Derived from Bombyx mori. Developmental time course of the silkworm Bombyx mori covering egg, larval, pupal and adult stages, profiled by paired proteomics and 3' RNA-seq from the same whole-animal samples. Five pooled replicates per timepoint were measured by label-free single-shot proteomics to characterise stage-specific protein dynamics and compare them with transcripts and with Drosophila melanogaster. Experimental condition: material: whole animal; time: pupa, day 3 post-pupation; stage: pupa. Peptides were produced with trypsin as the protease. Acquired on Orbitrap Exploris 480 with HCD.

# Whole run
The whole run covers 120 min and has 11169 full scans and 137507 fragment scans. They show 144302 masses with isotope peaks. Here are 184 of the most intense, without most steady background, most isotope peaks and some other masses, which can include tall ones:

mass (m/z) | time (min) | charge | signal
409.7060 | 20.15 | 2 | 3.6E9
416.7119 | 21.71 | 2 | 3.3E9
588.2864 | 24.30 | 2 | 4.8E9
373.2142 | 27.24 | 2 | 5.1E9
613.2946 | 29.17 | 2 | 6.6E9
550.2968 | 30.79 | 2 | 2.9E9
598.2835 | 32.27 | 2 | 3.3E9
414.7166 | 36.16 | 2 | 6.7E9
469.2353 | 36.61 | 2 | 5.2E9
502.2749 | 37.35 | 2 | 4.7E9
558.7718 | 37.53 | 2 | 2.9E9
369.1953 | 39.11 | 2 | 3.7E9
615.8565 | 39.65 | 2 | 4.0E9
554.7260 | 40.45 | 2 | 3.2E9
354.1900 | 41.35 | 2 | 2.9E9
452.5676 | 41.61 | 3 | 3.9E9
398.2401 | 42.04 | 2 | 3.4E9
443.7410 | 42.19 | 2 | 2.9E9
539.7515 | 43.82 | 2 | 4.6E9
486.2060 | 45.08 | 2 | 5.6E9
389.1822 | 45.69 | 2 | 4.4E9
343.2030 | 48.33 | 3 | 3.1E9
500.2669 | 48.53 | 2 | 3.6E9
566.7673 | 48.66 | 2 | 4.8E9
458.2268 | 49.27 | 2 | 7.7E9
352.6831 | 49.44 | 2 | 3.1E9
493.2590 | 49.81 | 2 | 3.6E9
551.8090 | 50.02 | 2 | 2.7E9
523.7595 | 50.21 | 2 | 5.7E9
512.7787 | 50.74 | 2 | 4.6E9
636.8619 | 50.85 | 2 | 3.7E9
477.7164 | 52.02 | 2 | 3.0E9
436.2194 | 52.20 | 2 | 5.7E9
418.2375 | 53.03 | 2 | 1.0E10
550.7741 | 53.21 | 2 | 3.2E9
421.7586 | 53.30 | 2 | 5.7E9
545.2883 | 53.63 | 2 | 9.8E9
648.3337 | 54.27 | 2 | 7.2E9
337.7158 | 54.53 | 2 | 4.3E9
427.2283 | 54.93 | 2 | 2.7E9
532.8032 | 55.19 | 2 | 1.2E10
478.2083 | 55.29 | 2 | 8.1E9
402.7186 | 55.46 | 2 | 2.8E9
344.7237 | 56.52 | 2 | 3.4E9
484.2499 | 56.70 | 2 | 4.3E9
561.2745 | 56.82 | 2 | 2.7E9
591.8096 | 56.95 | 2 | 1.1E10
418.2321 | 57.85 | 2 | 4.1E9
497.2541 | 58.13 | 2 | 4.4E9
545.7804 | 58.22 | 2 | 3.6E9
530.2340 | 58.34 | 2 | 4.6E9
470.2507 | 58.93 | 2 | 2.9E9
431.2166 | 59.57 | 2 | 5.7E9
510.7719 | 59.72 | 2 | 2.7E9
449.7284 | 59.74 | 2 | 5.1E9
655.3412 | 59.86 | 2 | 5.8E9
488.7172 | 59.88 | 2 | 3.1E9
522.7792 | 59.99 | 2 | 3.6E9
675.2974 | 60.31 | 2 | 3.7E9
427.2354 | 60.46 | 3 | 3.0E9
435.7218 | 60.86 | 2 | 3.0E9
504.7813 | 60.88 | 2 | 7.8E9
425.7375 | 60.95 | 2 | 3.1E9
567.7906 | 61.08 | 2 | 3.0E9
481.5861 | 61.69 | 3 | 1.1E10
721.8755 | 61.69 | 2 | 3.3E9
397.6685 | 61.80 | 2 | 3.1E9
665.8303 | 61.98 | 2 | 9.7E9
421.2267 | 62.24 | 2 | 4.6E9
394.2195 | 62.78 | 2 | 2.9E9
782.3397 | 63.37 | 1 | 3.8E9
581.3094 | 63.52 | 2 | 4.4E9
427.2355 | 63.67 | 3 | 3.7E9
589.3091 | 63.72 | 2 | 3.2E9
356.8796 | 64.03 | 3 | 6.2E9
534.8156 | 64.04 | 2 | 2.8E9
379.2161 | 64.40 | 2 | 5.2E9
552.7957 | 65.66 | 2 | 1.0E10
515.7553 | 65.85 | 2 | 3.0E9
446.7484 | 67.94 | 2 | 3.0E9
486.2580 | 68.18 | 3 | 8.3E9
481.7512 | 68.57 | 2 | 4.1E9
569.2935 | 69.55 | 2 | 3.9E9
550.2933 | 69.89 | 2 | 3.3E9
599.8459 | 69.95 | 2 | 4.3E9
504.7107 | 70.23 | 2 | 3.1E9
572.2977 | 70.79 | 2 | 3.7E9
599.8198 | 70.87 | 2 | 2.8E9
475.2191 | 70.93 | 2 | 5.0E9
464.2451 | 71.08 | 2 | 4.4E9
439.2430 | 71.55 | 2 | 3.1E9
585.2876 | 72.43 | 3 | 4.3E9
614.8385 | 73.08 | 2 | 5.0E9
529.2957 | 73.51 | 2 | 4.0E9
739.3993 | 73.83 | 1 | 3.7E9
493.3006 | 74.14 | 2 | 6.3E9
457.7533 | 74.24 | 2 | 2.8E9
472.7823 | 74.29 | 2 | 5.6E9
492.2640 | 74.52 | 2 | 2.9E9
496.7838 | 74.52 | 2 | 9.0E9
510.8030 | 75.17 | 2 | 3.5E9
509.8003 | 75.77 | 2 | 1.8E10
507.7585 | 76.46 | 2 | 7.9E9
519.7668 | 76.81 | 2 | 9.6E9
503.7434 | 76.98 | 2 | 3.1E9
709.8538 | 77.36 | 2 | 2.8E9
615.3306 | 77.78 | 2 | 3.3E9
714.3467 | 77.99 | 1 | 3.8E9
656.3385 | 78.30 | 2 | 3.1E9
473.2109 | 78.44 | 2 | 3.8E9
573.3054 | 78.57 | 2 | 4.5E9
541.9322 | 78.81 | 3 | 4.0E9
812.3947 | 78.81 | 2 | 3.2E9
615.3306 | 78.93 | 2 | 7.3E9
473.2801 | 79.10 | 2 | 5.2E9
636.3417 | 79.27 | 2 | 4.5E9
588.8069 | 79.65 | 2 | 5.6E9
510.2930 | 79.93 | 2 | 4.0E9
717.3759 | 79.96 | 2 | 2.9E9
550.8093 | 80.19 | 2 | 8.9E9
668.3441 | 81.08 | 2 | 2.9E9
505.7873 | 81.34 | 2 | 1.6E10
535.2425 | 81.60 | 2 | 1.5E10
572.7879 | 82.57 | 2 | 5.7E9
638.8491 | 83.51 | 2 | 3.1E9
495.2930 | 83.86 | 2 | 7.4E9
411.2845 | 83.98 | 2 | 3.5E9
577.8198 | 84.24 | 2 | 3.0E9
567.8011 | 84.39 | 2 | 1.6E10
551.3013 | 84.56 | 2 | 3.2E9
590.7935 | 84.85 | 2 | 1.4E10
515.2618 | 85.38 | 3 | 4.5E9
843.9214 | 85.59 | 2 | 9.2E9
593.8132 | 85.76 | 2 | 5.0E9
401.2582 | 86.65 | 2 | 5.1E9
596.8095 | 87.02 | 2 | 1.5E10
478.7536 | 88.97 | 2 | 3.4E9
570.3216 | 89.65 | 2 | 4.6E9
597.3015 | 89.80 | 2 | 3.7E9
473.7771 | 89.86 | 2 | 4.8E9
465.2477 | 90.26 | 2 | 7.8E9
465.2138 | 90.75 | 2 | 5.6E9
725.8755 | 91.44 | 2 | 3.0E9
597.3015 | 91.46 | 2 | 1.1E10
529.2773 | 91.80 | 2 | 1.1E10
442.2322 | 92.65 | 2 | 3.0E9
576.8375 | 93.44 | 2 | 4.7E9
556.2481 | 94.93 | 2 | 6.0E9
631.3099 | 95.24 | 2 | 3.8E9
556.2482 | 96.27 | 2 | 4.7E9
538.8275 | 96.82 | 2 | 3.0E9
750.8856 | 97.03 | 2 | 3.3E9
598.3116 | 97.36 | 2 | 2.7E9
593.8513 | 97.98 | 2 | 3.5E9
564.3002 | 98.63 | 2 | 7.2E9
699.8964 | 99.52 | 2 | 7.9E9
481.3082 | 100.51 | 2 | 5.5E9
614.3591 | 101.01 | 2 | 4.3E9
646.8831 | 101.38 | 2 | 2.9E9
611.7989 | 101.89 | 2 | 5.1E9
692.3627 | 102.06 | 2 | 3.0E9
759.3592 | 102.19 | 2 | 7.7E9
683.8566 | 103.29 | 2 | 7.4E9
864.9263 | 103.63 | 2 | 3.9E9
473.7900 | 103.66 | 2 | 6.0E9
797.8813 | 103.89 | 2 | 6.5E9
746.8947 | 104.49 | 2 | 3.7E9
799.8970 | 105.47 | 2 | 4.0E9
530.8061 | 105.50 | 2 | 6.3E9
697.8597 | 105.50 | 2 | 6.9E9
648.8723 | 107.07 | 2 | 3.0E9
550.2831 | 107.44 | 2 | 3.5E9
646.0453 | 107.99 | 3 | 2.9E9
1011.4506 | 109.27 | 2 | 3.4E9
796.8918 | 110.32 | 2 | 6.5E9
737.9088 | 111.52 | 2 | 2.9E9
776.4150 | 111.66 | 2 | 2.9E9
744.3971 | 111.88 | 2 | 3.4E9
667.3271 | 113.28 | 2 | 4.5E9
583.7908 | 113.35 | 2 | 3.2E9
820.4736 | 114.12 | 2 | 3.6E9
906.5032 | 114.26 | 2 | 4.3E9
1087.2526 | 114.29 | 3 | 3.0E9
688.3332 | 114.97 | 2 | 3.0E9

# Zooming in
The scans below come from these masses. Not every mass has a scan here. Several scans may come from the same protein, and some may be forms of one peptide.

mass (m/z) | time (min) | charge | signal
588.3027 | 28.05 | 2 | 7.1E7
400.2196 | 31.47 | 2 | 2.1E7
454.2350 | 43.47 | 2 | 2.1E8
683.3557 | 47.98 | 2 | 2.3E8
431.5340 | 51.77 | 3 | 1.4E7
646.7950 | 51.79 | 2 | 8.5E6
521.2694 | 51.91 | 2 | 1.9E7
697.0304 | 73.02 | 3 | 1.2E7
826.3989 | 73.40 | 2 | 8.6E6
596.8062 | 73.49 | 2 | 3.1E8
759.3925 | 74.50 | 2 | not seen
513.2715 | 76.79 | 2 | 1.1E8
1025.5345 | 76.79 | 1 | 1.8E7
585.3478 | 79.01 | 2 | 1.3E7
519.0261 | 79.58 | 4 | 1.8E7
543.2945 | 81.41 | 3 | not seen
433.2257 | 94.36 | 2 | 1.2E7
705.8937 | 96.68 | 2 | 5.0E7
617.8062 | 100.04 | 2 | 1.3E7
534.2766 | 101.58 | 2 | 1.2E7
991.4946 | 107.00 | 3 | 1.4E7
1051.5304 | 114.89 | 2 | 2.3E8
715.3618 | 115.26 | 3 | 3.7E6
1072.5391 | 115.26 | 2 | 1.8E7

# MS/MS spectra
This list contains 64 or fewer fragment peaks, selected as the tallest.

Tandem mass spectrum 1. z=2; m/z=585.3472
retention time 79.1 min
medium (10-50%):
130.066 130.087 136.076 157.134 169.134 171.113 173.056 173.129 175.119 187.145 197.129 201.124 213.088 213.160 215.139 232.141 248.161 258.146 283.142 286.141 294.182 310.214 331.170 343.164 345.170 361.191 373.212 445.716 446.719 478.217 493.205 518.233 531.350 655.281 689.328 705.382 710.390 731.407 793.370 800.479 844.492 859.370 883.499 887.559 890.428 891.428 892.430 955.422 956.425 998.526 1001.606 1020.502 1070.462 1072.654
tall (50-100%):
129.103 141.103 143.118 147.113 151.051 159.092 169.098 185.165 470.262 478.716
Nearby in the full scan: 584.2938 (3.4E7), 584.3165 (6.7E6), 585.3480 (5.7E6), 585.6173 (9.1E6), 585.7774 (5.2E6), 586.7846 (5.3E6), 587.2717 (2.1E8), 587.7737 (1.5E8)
Peak assignments: [(141.103, "a2"), (147.113, "y1"), (129.103, "y1-H2O"), (169.098, "b2"), (130.087, "y1-NH3"), (248.161, "y2"), (1001.606, "y10"), (1072.654, "y11"), (258.146, "GSL internal"), (531.350, "y5"), (283.142, "b3"), (887.559, "y9"), (710.390, "b8")]
Putative peptide: PANGSLVALVTK 0.99
Source protein: Dihydropteridine reductase (101742526, A0A8R2M6A5)

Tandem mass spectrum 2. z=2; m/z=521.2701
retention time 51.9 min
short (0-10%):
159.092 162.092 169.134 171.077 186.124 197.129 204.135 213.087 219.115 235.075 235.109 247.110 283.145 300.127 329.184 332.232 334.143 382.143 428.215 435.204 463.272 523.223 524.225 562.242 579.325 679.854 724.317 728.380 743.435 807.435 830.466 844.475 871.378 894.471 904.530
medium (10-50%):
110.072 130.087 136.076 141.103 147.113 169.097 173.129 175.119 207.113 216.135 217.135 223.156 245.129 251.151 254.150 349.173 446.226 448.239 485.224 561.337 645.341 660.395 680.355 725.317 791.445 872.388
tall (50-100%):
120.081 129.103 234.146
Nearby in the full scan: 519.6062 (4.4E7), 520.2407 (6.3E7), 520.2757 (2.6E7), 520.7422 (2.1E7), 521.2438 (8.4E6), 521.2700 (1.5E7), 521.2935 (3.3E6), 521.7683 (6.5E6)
Peak assignments: [(120.081, "imm F"), (234.146, "y2"), (129.103, "y1-H2O"), (147.113, "y1"), (130.087, "y1-NH3"), (448.239, "y4"), (660.395, "y6"), (349.173, "y3"), (207.113, "a2"), (216.135, "y2-H2O"), (830.466, "y8-CH4SO"), (894.471, "y8"), (235.109, "b2"), (382.143, "b3"), (334.143, "SM[Oxidation]V internal"), (743.435, "y7-CH4SO"), (807.435, "y7")]
Putative peptide: FSM[Oxidation]VIVDSK 0.99
Source protein: Peroxiredoxin-5 (732921, Q1HQ45)

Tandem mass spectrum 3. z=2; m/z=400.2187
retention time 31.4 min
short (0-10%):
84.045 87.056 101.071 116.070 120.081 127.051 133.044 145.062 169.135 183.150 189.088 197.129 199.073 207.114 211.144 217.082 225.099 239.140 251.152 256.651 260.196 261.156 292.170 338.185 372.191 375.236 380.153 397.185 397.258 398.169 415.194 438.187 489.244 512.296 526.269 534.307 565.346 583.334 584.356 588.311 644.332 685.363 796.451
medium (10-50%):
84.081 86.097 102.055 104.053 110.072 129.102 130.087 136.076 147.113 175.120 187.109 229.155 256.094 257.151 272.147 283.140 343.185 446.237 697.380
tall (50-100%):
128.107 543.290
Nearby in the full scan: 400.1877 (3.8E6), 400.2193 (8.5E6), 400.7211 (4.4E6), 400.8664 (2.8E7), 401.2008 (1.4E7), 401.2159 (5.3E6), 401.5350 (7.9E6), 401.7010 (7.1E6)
Peak assignments: [(86.097, "imm L/I"), (129.102, "y1-H2O"), (110.072, "imm H"), (84.081, "imm K-NH3"), (147.113, "y1"), (130.087, "y1-NH3"), (102.055, "imm E"), (397.258, "y3"), (84.045, "imm E-H2O"), (189.088, "a2"), (217.082, "b2"), (260.196, "y2"), (199.073, "b2-H2O"), (565.346, "y5-H2O")]
Putative peptide: SEVSHLK 0.55
Source protein: HOOK N-terminal domain-containing protein (A0A8R2AUQ7), if the peptide is right

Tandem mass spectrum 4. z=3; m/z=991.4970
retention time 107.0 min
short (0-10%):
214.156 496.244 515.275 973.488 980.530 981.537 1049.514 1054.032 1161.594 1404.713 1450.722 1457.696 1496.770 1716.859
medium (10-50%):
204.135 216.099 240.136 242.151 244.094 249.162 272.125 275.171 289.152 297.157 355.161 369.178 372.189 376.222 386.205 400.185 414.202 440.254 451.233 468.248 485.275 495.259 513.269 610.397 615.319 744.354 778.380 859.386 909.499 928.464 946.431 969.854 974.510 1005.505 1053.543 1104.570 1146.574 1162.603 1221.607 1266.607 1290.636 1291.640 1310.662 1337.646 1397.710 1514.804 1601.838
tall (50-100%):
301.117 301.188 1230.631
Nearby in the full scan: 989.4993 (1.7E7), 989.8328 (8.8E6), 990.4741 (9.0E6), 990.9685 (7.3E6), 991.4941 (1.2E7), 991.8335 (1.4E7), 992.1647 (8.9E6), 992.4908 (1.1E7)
Peak assignments: [(1230.631, "y23^2"), (301.117, "GDQ internal"), (400.185, "b4"), (468.248, "PAADL internal"), (355.161, "PAAD internal"), (414.202, "GDQL internal"), (485.275, "a5"), (272.125, "b3"), (513.269, "b5"), (1514.804, "y14"), (376.222, "y4"), (1005.505, "y9"), (204.135, "y2"), (778.380, "y7"), (1601.838, "y15"), (275.171, "y3"), (240.136, "PAA internal"), (1146.574, "y21^2"), (1104.570, "y10"), (372.189, "a4"), (1221.607, "y23-H2O^2"), (1053.543, "y19^2"), (615.319, "PAADLF internal"), (495.259, "b5-H2O"), (1290.636, "b24-NH3^2"), (496.244, "b5-NH3"), (1716.859, "y16"), (1496.770, "y14-H2O")]
Putative peptide: VGDQLPAADLFEDSPANKVNIC[Carbamidomethyl]ELTAGK 0.99
Source protein: Peroxiredoxin-5 (732921, Q1HQ45)

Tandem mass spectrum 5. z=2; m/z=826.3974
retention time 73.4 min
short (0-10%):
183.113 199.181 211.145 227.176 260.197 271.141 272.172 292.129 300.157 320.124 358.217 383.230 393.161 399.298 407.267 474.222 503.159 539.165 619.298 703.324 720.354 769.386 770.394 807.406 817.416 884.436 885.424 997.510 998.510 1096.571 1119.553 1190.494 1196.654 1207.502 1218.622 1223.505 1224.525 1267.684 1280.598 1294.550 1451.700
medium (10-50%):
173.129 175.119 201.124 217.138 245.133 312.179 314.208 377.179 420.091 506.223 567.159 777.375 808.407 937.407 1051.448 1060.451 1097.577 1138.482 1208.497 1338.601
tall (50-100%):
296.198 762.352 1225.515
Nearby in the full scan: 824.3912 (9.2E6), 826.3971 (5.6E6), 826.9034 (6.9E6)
Peak assignments: [(1225.515, "y11"), (296.198, "b3-H2O"), (1138.482, "y10"), (175.119, "y1"), (201.124, "b2"), (1338.601, "y12"), (777.375, "y7"), (1051.448, "y9"), (314.208, "b3"), (937.407, "y8"), (377.179, "y3"), (173.129, "a2"), (506.223, "y4"), (1208.497, "y11-NH3"), (199.181, "LL-CO internal"), (227.176, "LL internal"), (183.113, "b2-H2O"), (1207.502, "y11-H2O"), (720.354, "y6"), (703.324, "y6-NH3")]
Putative peptide: LSLLSSNC[Carbamidomethyl]GTIESDR 0.90
Source protein: CLIP domain-containing serine protease (A0A8R2M857)

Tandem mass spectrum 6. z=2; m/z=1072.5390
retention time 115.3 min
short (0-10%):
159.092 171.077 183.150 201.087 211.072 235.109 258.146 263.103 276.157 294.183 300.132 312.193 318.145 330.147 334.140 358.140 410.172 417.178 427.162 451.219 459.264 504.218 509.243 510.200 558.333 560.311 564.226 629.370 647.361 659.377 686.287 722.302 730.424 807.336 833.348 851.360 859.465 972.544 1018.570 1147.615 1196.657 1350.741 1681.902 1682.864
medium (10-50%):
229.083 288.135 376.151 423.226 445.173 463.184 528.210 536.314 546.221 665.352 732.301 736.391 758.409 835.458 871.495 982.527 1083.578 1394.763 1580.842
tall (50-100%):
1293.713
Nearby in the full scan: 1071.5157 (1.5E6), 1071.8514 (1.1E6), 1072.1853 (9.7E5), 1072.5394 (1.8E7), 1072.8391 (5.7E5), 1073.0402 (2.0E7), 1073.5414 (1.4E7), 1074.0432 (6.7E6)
Peak assignments: [(1293.713, "y11"), (1394.763, "y12"), (229.083, "b2"), (376.151, "b3"), (546.221, "b5-H2O"), (445.173, "b4-H2O"), (732.301, "b6-H2O"), (736.391, "y6"), (1580.842, "y13"), (1083.578, "y9"), (982.527, "y8"), (288.135, "TW internal"), (835.458, "y7"), (665.352, "y5"), (463.184, "b4"), (423.226, "y3"), (536.314, "y4"), (159.092, "imm W"), (558.333, "PLTFV internal"), (211.072, "b2-H2O"), (1681.902, "y14"), (201.087, "a2"), (312.193, "TPL internal"), (459.264, "PLTF internal"), (833.348, "b7-H2O"), (235.109, "FS internal"), (851.360, "b7"), (1196.657, "y10"), (276.157, "y2"), (629.370, "PLTFVA internal"), (358.140, "b3-H2O"), (294.183, "TPL-H2O internal"), (647.361, "y11^2"), (263.103, "DF internal"), (258.146, "y2-H2O")]
Putative peptide: [Acetyl]-ADFSTWTPLTFVAELFEK 0.85
Source protein: Dihydropteridine reductase (101742526, A0A8R2M6A5)

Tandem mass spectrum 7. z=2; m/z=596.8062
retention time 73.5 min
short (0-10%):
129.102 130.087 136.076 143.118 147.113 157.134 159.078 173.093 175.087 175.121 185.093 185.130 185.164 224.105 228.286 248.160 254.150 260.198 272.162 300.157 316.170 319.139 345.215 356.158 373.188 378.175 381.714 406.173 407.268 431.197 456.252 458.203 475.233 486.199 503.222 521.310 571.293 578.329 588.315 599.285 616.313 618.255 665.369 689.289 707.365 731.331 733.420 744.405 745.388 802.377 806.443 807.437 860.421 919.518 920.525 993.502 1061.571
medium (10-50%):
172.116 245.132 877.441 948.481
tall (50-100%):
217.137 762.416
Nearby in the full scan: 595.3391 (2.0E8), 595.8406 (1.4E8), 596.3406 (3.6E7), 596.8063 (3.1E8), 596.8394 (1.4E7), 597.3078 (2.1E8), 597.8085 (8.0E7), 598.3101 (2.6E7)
Peak assignments: [(217.137, "a2"), (762.416, "y7"), (245.132, "b2"), (948.481, "y9"), (877.441, "y8"), (381.714, "y7^2"), (316.170, "b3"), (300.157, "LAD internal"), (147.113, "y1"), (578.329, "y5"), (665.369, "y6"), (616.313, "PSGNFI internal"), (356.158, "PSGN internal"), (745.388, "y7-NH3"), (431.197, "b4"), (1061.571, "y10"), (744.405, "y7-H2O"), (185.130, "LA internal"), (407.268, "y3"), (521.310, "y4"), (129.102, "y1-H2O"), (260.198, "y2"), (130.087, "y1-NH3"), (157.134, "LA-CO internal"), (319.139, "GNF internal"), (185.093, "PS internal"), (860.421, "y8-NH3"), (406.173, "SGNF internal")]
Putative peptide: MLADPSGNFIK 0.99
Source protein: Peroxiredoxin-5 (732921, Q1HQ45)

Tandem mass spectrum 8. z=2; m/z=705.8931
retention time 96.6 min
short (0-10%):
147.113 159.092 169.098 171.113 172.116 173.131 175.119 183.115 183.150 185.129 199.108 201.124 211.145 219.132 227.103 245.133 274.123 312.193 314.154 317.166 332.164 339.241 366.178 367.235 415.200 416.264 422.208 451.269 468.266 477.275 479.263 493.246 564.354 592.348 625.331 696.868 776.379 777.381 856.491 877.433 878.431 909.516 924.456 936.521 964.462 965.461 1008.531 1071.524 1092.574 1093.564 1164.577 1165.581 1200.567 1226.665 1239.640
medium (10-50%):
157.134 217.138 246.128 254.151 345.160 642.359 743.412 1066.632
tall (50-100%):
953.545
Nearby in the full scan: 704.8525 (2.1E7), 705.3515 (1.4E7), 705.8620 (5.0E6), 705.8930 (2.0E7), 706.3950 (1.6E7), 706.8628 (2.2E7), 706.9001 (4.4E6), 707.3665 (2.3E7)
Peak assignments: [(953.545, "y8"), (345.160, "b3"), (246.128, "IC[Carbamidomethyl]-CO internal"), (157.134, "a2"), (642.359, "y5"), (743.412, "y6"), (1066.632, "y9"), (185.129, "b2"), (175.119, "y1"), (183.150, "LP-CO internal"), (1226.665, "y10"), (211.145, "LP internal"), (856.491, "y7"), (274.123, "IC[Carbamidomethyl] internal"), (227.103, "PE internal"), (477.275, "y8^2"), (199.108, "TP internal"), (936.521, "y8-NH3"), (312.193, "PIT internal"), (317.166, "a3"), (625.331, "y5-NH3"), (416.264, "y3"), (171.113, "TP-CO internal"), (468.266, "y8-H2O^2")]
Putative peptide: AIC[Carbamidomethyl]LPITPELQR 0.99
Source protein: CLIP domain-containing serine protease (A0A8R2M857)
Likely also present: MISLSTPWAGSMK (2+), giving y1 147.113, b2 245.133, b3 332.164, y4 422.208, y5 493.246, y7 776.379, y9 964.462, y11 1164.577

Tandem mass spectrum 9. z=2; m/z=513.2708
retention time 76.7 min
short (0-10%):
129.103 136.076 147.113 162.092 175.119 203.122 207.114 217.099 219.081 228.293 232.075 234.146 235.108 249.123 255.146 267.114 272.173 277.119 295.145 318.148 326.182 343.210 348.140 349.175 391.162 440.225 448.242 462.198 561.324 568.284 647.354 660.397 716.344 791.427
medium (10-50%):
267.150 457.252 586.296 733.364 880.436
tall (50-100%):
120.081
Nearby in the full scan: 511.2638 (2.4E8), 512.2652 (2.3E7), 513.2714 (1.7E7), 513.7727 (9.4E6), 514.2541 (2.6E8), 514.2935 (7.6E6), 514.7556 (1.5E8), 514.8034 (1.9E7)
Relative to scan 2, the neutral mass is about 16.00 Da lighter. Recurring here: scan 2's b2, y1, y2, y3, y4 and y6. Shifted by that mass: that scan's y7 to 791.427.
Peak assignments: [(120.081, "imm F"), (207.114, "a2"), (234.146, "y2"), (349.175, "y3"), (561.324, "y5"), (660.397, "y6"), (448.242, "y4"), (235.108, "b2"), (318.148, "SMV internal"), (147.113, "y1"), (129.103, "y1-H2O"), (348.140, "b3-H2O"), (791.427, "y7"), (217.099, "b2-H2O"), (219.081, "SM internal")]
Putative peptide: FSMVIVDSK 0.99
Source protein: Peroxiredoxin-5 (732921, Q1HQ45)

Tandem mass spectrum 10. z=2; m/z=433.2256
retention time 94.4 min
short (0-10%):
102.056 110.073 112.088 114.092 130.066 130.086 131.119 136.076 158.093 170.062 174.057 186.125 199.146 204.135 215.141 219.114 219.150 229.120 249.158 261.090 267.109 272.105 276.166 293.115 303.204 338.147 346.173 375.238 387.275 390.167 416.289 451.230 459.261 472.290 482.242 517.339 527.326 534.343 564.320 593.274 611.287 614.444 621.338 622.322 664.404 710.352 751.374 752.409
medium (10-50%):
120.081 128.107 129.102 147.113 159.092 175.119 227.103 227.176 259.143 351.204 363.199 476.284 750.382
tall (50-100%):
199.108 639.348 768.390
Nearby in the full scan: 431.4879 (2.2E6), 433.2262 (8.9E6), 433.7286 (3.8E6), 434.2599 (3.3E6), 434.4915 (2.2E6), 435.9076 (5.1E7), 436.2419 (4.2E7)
Peak assignments: -
Putative peptide: not identified

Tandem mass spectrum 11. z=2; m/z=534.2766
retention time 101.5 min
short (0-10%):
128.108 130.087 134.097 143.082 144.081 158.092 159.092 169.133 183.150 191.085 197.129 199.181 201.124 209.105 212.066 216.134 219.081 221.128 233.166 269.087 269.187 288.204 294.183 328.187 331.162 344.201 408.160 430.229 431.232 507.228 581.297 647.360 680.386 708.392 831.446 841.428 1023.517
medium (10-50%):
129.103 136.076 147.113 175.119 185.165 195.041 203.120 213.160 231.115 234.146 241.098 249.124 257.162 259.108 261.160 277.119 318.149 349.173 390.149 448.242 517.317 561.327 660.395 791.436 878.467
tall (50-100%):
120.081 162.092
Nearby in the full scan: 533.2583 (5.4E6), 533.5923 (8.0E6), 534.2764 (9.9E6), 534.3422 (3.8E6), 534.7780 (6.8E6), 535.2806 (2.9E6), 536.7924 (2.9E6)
Compared with scan 9, the neutral mass is about 42.01 Da heavier. The peaks in common include scan 9's y1, y2, y3, y4, y5, y6 and y7. Moved by the same mass: that scan's b2 to 277.119.
Peak assignments: [(162.092, "a1"), (120.081, "imm F"), (234.146, "y2"), (259.108, "b2-H2O"), (249.124, "a2"), (561.327, "y5"), (349.173, "y3"), (129.103, "y1-H2O"), (660.395, "y6"), (448.242, "y4"), (277.119, "b2"), (791.436, "y7"), (231.115, "MV internal"), (147.113, "y1"), (203.120, "MV-CO internal"), (878.467, "y8"), (390.149, "b3-H2O"), (318.149, "SMV internal"), (213.160, "VI internal"), (185.165, "VI-CO internal"), (344.201, "MVI internal"), (130.087, "y1-NH3"), (408.160, "b3"), (219.081, "SM internal"), (328.187, "IVD internal"), (431.232, "SMVI internal"), (216.134, "y2-H2O"), (507.228, "b4"), (191.085, "SM-CO internal"), (430.229, "y4-H2O"), (331.162, "y3-H2O")]
Putative peptide: [Acetyl]-FSMVIVDSK 0.90
Source protein: Peroxiredoxin-5 (732921, Q1HQ45)

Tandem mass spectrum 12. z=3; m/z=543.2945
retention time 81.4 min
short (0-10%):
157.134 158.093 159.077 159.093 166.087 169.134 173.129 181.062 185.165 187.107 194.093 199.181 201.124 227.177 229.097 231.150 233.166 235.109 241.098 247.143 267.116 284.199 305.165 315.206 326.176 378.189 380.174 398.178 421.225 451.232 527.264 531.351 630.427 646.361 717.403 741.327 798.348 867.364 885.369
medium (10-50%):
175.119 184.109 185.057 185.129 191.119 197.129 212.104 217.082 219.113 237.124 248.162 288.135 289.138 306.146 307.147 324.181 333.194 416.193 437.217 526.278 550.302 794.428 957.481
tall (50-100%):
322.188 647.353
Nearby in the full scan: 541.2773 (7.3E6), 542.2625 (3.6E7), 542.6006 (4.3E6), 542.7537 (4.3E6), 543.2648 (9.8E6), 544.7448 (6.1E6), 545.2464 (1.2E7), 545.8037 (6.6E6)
Against scan 1, this peptide measures about 458.18 Da heavier. Shared peaks include that scan's y2 and y5. Shifted by that mass: that scan's b3 to 741.327 (b7 here).
Peak assignments: [(248.162, "y2"), (217.082, "a2"), (531.351, "y5"), (630.427, "y6"), (885.369, "b9"), (741.327, "b7"), (867.364, "b9-H2O"), (798.348, "b8")]
Putative peptide: DEGRPAN[Deamidated]GSLVALVTK 0.75
Source protein: Dihydropteridine reductase (101742526, A0A8R2M6A5), if the peptide is right

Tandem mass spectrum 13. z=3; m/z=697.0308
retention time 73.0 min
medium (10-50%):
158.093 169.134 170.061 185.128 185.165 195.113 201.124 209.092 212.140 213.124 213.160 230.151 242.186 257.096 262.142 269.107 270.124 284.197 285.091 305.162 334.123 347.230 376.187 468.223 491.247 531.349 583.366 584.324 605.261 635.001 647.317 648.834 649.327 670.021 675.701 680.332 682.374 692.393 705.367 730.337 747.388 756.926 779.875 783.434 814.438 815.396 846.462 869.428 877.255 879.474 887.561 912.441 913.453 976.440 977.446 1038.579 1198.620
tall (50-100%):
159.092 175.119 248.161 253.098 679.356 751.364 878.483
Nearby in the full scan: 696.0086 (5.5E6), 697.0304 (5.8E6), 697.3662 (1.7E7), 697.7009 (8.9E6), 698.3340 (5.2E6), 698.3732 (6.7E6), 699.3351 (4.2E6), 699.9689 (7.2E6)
Compared with scan 1, the neutral mass is about 919.39 Da heavier. The peaks in common include that scan's y2, y5 and y9.
Peak assignments: [(159.092, "imm W"), (248.161, "y2"), (878.483, "y17^2"), (814.438, "y16^2"), (815.396, "b15^2"), (887.561, "y9"), (675.701, "prec-CH4SO^3"), (270.124, "b2-CH4SO"), (347.230, "y3"), (334.123, "b2"), (756.926, "y15^2"), (284.197, "LVA internal"), (779.875, "b14^2"), (730.337, "b13^2"), (230.151, "y2-H2O"), (531.349, "y5"), (692.393, "y14^2"), (635.001, "y18^3")]
Putative peptide: WM[Oxidation]KDEGRPAN[Deamidated]GSLVALVTK 0.85; W[Oxidation]MKDEGRPAN[Deamidated]GSLVALVTK 0.10
Localization is not certain.
Source protein: Dihydropteridine reductase (101742526, A0A8R2M6A5)

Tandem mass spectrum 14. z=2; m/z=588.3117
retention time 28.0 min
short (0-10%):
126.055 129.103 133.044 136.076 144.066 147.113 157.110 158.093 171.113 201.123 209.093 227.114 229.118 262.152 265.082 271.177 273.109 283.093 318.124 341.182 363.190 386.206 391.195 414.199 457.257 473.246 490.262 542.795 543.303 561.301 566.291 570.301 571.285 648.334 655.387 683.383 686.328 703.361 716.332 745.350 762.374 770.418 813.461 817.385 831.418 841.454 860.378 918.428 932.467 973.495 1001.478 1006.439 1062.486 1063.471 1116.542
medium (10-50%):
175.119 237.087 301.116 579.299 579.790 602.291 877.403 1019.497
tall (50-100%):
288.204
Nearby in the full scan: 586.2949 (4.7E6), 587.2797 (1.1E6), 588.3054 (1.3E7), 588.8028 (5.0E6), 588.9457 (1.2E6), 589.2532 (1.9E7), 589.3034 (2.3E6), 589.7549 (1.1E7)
Peak assignments: -
Putative peptide: no confident match
Part of the spectrum fits: LGSTTNPSNER (2+), giving b2 171.113, y1 175.119, y5 602.291, y6 716.332, y7 817.385, y8 918.428, y10 1062.486

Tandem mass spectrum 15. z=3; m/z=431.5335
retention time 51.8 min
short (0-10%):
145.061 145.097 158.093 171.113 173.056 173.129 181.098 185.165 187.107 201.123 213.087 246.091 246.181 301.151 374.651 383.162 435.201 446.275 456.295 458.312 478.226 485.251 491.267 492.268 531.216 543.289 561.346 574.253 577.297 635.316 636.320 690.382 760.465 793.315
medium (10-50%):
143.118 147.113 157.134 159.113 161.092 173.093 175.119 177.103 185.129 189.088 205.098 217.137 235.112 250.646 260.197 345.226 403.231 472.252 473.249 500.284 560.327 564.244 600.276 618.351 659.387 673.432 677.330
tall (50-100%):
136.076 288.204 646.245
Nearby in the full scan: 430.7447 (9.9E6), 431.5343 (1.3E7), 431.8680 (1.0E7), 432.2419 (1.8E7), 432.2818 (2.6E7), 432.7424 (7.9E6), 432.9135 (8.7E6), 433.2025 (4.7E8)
Peak assignments: [(288.204, "y2"), (646.245, "b6"), (175.119, "y1"), (500.284, "y4"), (250.646, "y4^2"), (403.231, "y3"), (158.093, "y1-NH3"), (531.216, "b5"), (145.061, "b2"), (793.315, "b7")]
Putative peptide: SGRDDDFPDIR 0.95
Source protein: CLIP domain-containing serine protease (A0A8R2M857)

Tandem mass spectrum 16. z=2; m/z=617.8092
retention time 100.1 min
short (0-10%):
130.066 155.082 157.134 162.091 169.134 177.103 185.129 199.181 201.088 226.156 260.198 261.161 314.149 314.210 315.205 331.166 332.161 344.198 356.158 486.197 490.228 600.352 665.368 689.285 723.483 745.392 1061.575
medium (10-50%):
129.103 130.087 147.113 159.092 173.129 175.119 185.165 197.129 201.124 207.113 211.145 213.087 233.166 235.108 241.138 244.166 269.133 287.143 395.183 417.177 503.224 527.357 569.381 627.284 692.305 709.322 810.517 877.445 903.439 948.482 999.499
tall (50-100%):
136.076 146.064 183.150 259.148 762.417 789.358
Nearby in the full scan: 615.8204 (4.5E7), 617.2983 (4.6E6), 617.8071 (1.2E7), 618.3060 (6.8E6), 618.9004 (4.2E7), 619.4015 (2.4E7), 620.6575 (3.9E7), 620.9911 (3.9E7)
Against scan 7, this peptide measures about 42.01 Da heavier. Shared peaks include that scan's y1, y2, y6, y7, y8, y9 and y10. Shifted by that mass: that scan's b2 to 287.143.
Peak assignments: [(146.064, "a1"), (762.417, "y7"), (259.148, "a2"), (948.482, "y9"), (147.113, "y1"), (129.103, "y1-H2O"), (287.143, "b2"), (877.445, "y8"), (130.087, "y1-NH3"), (503.224, "PSGNF internal"), (269.133, "b2-H2O"), (260.198, "y2"), (665.368, "y6"), (1061.575, "y10"), (356.158, "PSGN internal"), (745.392, "y7-NH3")]
Putative peptide: [Acetyl]-MLADPSGNFIK 0.80
Source protein: Peroxiredoxin-5 (732921, Q1HQ45), if the peptide is right

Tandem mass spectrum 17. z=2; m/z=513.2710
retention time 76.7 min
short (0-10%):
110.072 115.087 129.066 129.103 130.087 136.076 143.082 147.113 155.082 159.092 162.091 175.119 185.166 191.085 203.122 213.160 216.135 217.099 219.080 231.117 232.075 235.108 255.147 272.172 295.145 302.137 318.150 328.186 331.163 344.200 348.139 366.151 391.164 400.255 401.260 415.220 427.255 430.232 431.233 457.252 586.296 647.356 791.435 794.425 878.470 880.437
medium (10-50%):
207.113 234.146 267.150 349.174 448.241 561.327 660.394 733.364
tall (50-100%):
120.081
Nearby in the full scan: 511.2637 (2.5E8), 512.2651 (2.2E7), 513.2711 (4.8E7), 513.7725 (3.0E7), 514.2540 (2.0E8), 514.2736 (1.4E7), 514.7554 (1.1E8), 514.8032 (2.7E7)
The same precursor as scan 9 and at about the same time. Recurring here: scan 9's b2, y1, y2, y3, y4, y5, y6 and y7.
Peak assignments: [(120.081, "imm F"), (234.146, "y2"), (207.113, "a2"), (561.327, "y5"), (349.174, "y3"), (660.394, "y6"), (448.241, "y4"), (235.108, "b2"), (203.122, "MV-CO internal"), (791.435, "y7"), (231.117, "MV internal"), (318.150, "SMV internal"), (878.470, "y8"), (129.103, "y1-H2O"), (147.113, "y1"), (348.139, "b3-H2O"), (213.160, "VI internal"), (219.080, "SM internal"), (185.166, "VI-CO internal"), (344.200, "MVI internal"), (328.186, "IVD internal"), (217.099, "b2-H2O"), (431.233, "SMVI internal"), (130.087, "y1-NH3"), (191.085, "SM-CO internal"), (216.135, "y2-H2O"), (366.151, "b3"), (430.232, "y4-H2O"), (331.163, "y3-H2O"), (302.137, "VDS internal"), (415.220, "IVDS internal"), (427.255, "VIVD internal")]
Putative peptide: FSMVIVDSK 0.99
Source protein: Peroxiredoxin-5 (732921, Q1HQ45)

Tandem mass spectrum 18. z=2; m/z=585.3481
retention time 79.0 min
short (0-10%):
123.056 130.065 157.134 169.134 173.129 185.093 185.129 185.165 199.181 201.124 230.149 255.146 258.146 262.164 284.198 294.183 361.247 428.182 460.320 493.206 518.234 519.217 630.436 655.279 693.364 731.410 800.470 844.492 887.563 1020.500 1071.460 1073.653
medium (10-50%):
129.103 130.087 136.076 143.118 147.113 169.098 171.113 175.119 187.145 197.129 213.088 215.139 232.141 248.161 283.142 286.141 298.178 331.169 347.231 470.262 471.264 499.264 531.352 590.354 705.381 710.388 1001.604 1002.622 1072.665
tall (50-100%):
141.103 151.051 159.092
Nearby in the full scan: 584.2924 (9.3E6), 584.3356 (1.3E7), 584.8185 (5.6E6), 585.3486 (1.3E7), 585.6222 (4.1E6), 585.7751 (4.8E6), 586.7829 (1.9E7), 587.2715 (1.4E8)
The same precursor as scan 1 and at about the same time. The peaks in common include that scan's b2, b3, b8, y1, y2, y5, y9 and y10.
Peak assignments: [(141.103, "a2"), (169.098, "b2"), (147.113, "y1"), (129.103, "y1-H2O"), (248.161, "y2"), (130.087, "y1-NH3"), (1001.604, "y10"), (283.142, "b3"), (531.352, "y5"), (710.388, "b8"), (347.231, "y3"), (887.563, "y9"), (258.146, "GSL internal"), (460.320, "y4"), (693.364, "b8-NH3"), (230.149, "y2-H2O"), (255.146, "a3"), (284.198, "LVA internal")]
Putative peptide: PANGSLVALVTK 0.99
Source protein: Dihydropteridine reductase (101742526, A0A8R2M6A5)

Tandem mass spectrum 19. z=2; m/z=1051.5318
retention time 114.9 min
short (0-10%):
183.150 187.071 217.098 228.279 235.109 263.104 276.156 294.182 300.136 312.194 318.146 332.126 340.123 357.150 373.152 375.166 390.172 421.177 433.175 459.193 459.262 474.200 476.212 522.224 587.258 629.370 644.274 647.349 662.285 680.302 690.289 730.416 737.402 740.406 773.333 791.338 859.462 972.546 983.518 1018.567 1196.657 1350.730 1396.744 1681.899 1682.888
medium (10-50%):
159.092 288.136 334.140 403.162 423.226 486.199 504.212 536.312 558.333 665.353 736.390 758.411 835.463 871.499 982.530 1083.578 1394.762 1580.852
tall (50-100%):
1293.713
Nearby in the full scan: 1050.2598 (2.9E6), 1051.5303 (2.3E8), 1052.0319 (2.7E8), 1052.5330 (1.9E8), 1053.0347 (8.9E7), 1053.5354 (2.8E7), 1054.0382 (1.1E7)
Relative to scan 6, this peptide measures about 42.01 Da lighter. Recurring here: scan 6's y8, y9, y10, y11, y11^2, y12, y13 and y14. Shifted by that mass: that scan's b2 to 187.071, b3 to 334.140, b4 to 421.177.
Peak assignments: [(1293.713, "y11"), (1394.762, "y12"), (736.390, "y6"), (334.140, "b3"), (1580.852, "y13"), (1083.578, "y9"), (504.212, "b5-H2O"), (288.136, "TW internal"), (159.092, "imm W"), (665.353, "y5"), (982.530, "y8"), (536.312, "y4"), (558.333, "PLTFV internal"), (423.226, "y3"), (403.162, "b4-H2O"), (835.463, "y7"), (629.370, "PLTFVA internal"), (690.289, "b6-H2O"), (791.338, "b7-H2O"), (312.194, "TPL internal"), (235.109, "FS internal"), (421.177, "b4"), (459.262, "PLTF internal"), (1682.888, "y14 isotope"), (187.071, "b2"), (1681.899, "y14"), (1196.657, "y10"), (276.156, "y2"), (294.182, "TPL-H2O internal"), (217.098, "FS-H2O internal"), (375.166, "STW internal"), (522.224, "b5"), (263.104, "DF internal"), (647.349, "y11^2")]
Putative peptide: ADFSTWTPLTFVAELFEK 0.99
Source protein: Dihydropteridine reductase (101742526, A0A8R2M6A5)

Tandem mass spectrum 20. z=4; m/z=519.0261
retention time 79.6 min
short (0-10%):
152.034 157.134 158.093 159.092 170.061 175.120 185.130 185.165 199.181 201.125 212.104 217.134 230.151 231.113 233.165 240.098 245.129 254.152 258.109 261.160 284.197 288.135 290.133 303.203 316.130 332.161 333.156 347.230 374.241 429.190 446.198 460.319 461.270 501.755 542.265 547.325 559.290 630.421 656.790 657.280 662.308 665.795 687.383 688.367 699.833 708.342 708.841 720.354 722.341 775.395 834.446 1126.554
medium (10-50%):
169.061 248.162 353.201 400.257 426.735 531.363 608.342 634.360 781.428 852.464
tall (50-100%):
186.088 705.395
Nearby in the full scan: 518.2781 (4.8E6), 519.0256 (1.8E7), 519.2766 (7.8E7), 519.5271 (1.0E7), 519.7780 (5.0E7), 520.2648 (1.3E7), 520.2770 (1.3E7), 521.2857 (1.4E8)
Relative to scan 13, this peptide measures about 16.00 Da lighter. The peaks in common include scan 13's y2 and y3. Moved by the same mass, divided by the ion's charge: that scan's b13^2 to 722.341.
Peak assignments: [(248.162, "y2"), (159.092, "imm W"), (665.795, "b12^2"), (630.421, "y6"), (347.230, "y3"), (460.319, "y4"), (722.341, "b13^2"), (656.790, "b12-H2O^2"), (657.280, "b12-NH3^2"), (290.133, "a2"), (230.151, "y2-H2O")]
Putative peptide: WMKDEGRPAN[Deamidated]GSLVALVTK 0.80
Source protein: Dihydropteridine reductase (101742526, A0A8R2M6A5), if the peptide is right

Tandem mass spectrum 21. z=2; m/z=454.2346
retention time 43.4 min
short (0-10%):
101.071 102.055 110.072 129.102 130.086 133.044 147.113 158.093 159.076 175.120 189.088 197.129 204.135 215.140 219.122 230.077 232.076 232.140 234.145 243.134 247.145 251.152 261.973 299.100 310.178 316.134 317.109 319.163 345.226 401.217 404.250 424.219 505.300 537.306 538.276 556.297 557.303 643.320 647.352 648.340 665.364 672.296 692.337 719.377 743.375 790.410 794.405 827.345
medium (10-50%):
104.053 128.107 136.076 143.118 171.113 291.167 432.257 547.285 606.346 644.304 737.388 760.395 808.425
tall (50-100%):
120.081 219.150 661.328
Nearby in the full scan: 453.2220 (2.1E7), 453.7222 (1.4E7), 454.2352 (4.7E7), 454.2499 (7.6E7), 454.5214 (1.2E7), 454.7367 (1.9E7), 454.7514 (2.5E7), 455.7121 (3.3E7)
Peak assignments: -
Putative peptide: no confident match

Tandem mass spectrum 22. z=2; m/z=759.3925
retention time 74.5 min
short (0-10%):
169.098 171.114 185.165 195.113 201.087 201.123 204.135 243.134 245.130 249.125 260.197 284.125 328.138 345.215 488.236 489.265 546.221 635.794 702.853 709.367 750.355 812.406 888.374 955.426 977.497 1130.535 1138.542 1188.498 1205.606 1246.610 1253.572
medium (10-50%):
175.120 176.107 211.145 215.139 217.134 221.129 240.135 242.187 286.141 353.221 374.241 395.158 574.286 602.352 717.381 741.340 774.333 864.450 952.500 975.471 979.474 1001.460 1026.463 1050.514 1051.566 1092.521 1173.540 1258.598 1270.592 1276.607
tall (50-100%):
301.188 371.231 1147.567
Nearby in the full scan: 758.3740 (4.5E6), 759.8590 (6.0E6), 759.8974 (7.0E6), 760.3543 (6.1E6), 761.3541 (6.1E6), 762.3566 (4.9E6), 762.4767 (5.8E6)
Peak assignments: [(1147.567, "y10"), (371.231, "b3"), (242.187, "b2"), (1276.607, "y11"), (1258.598, "b11"), (864.450, "y7"), (602.352, "y5"), (574.286, "y10^2"), (979.474, "y8"), (1050.514, "y9"), (717.381, "y6"), (353.221, "b3-H2O"), (374.241, "y3"), (489.265, "y4"), (546.221, "PADFD internal"), (702.853, "y12^2"), (1130.535, "y10-NH3"), (169.098, "PA internal"), (260.197, "y2"), (284.125, "PAD internal")]
Putative peptide: LKEPADFDLDNIK 0.90
Source protein: CLIP domain-containing serine protease (A0A8R2M857)

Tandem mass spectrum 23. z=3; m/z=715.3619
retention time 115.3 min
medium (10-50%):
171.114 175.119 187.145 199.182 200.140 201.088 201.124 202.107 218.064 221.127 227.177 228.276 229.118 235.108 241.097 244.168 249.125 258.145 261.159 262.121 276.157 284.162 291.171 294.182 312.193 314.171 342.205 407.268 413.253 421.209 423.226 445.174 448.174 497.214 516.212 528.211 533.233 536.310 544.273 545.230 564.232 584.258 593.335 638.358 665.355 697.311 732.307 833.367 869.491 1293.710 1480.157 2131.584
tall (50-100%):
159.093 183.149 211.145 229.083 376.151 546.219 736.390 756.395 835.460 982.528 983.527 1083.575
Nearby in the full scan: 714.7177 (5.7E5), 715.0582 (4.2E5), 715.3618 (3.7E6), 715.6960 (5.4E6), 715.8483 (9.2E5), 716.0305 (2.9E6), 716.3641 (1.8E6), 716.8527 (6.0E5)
Same neutral mass as scan 6, in a different charge state and at about the same time. Shared peaks include that scan's y3, y4, y5, y6, y7, y8, y9 and y11.
Peak assignments: [(736.390, "y6"), (1083.575, "y9"), (229.083, "b2"), (159.093, "imm W"), (183.149, "PL-CO internal"), (835.460, "y7"), (983.527, "y8 isotope"), (376.151, "b3"), (211.145, "PL internal"), (546.219, "b5-H2O"), (982.528, "y8"), (423.226, "y3"), (201.088, "a2"), (445.174, "b4-H2O"), (294.182, "TPL-H2O internal"), (1293.710, "y11"), (536.310, "y4"), (249.125, "TF internal"), (732.307, "b6-H2O"), (312.193, "TPL internal"), (638.358, "y11-H2O^2"), (235.108, "FS internal"), (258.145, "y2-H2O"), (276.157, "y2"), (171.114, "VA internal"), (314.171, "AEL internal"), (564.232, "b5"), (665.355, "y5"), (221.127, "TF-CO internal"), (261.159, "LF internal")]
Putative peptide: [Acetyl]-ADFSTWTPLTFVAELFEK 0.90
Source protein: Dihydropteridine reductase (101742526, A0A8R2M6A5)

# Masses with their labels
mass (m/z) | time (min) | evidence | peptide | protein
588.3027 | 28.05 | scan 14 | no label | -
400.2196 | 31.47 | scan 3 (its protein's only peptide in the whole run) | SEVSHLK (uncertain) | HOOK N-terminal domain-containing protein (A0A8R2AUQ7), if the peptide is right (rests on one peptide)
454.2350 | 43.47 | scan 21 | no label | -
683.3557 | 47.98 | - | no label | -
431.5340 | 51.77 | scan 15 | SGRDDDFPDIR | CLIP domain-containing serine protease (A0A8R2M857)
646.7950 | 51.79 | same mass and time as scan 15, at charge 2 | SGRDDDFPDIR | CLIP domain-containing serine protease (A0A8R2M857)
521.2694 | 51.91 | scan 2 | FSM[Oxidation]VIVDSK | Peroxiredoxin-5 (Q1HQ45)
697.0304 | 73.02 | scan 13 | WM[Oxidation]KDEGRPAN[Deamidated]GSLVALVTK (site uncertain) | Dihydropteridine reductase (A0A8R2M6A5)
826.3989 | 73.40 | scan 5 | LSLLSSNC[Carbamidomethyl]GTIESDR | CLIP domain-containing serine protease (A0A8R2M857)
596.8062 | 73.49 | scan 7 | MLADPSGNFIK | Peroxiredoxin-5 (Q1HQ45)
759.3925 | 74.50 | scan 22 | LKEPADFDLDNIK | CLIP domain-containing serine protease (A0A8R2M857)
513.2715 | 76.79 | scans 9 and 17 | FSMVIVDSK | Peroxiredoxin-5 (Q1HQ45)
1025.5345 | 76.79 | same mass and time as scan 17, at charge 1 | FSMVIVDSK | Peroxiredoxin-5 (Q1HQ45)
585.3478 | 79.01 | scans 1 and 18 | PANGSLVALVTK | Dihydropteridine reductase (A0A8R2M6A5)
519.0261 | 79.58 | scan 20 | WMKDEGRPAN[Deamidated]GSLVALVTK (uncertain) | Dihydropteridine reductase (A0A8R2M6A5), if the peptide is right
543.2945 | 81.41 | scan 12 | DEGRPAN[Deamidated]GSLVALVTK (uncertain) | Dihydropteridine reductase (A0A8R2M6A5), if the peptide is right
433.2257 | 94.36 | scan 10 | no label | -
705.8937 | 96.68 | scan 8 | AIC[Carbamidomethyl]LPITPELQR | CLIP domain-containing serine protease (A0A8R2M857)
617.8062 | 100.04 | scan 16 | [Acetyl]-MLADPSGNFIK (uncertain) | Peroxiredoxin-5 (Q1HQ45), if the peptide is right
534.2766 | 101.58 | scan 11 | [Acetyl]-FSMVIVDSK | Peroxiredoxin-5 (Q1HQ45)
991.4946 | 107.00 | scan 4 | VGDQLPAADLFEDSPANKVNIC[Carbamidomethyl]ELTAGK | Peroxiredoxin-5 (Q1HQ45)
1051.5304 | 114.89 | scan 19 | ADFSTWTPLTFVAELFEK | Dihydropteridine reductase (A0A8R2M6A5)
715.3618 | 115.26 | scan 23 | [Acetyl]-ADFSTWTPLTFVAELFEK | Dihydropteridine reductase (A0A8R2M6A5)
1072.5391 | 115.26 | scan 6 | [Acetyl]-ADFSTWTPLTFVAELFEK | Dihydropteridine reductase (A0A8R2M6A5)

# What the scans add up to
- Scans 1, 6, 13, 18, 19 and 23: 3 peptides of Dihydropteridine reductase (101742526, A0A8R2M6A5). These scans cover residues 189-225 of its 234 residues. Scans 12 and 20 may belong here too.
- Scans 2, 4, 7, 9, 11 and 17: 3 peptides of Peroxiredoxin-5 (732921, Q1HQ45). These scans cover residues 36-63, 127-137 and 156-164 of its 188 residues. Scan 16 may belong here too.
- Scans 5, 8, 15 and 22: 4 peptides of CLIP domain-containing serine protease (A0A8R2M857). These scans cover residues 138-148, 153-167 and 280-304 of its 427 residues.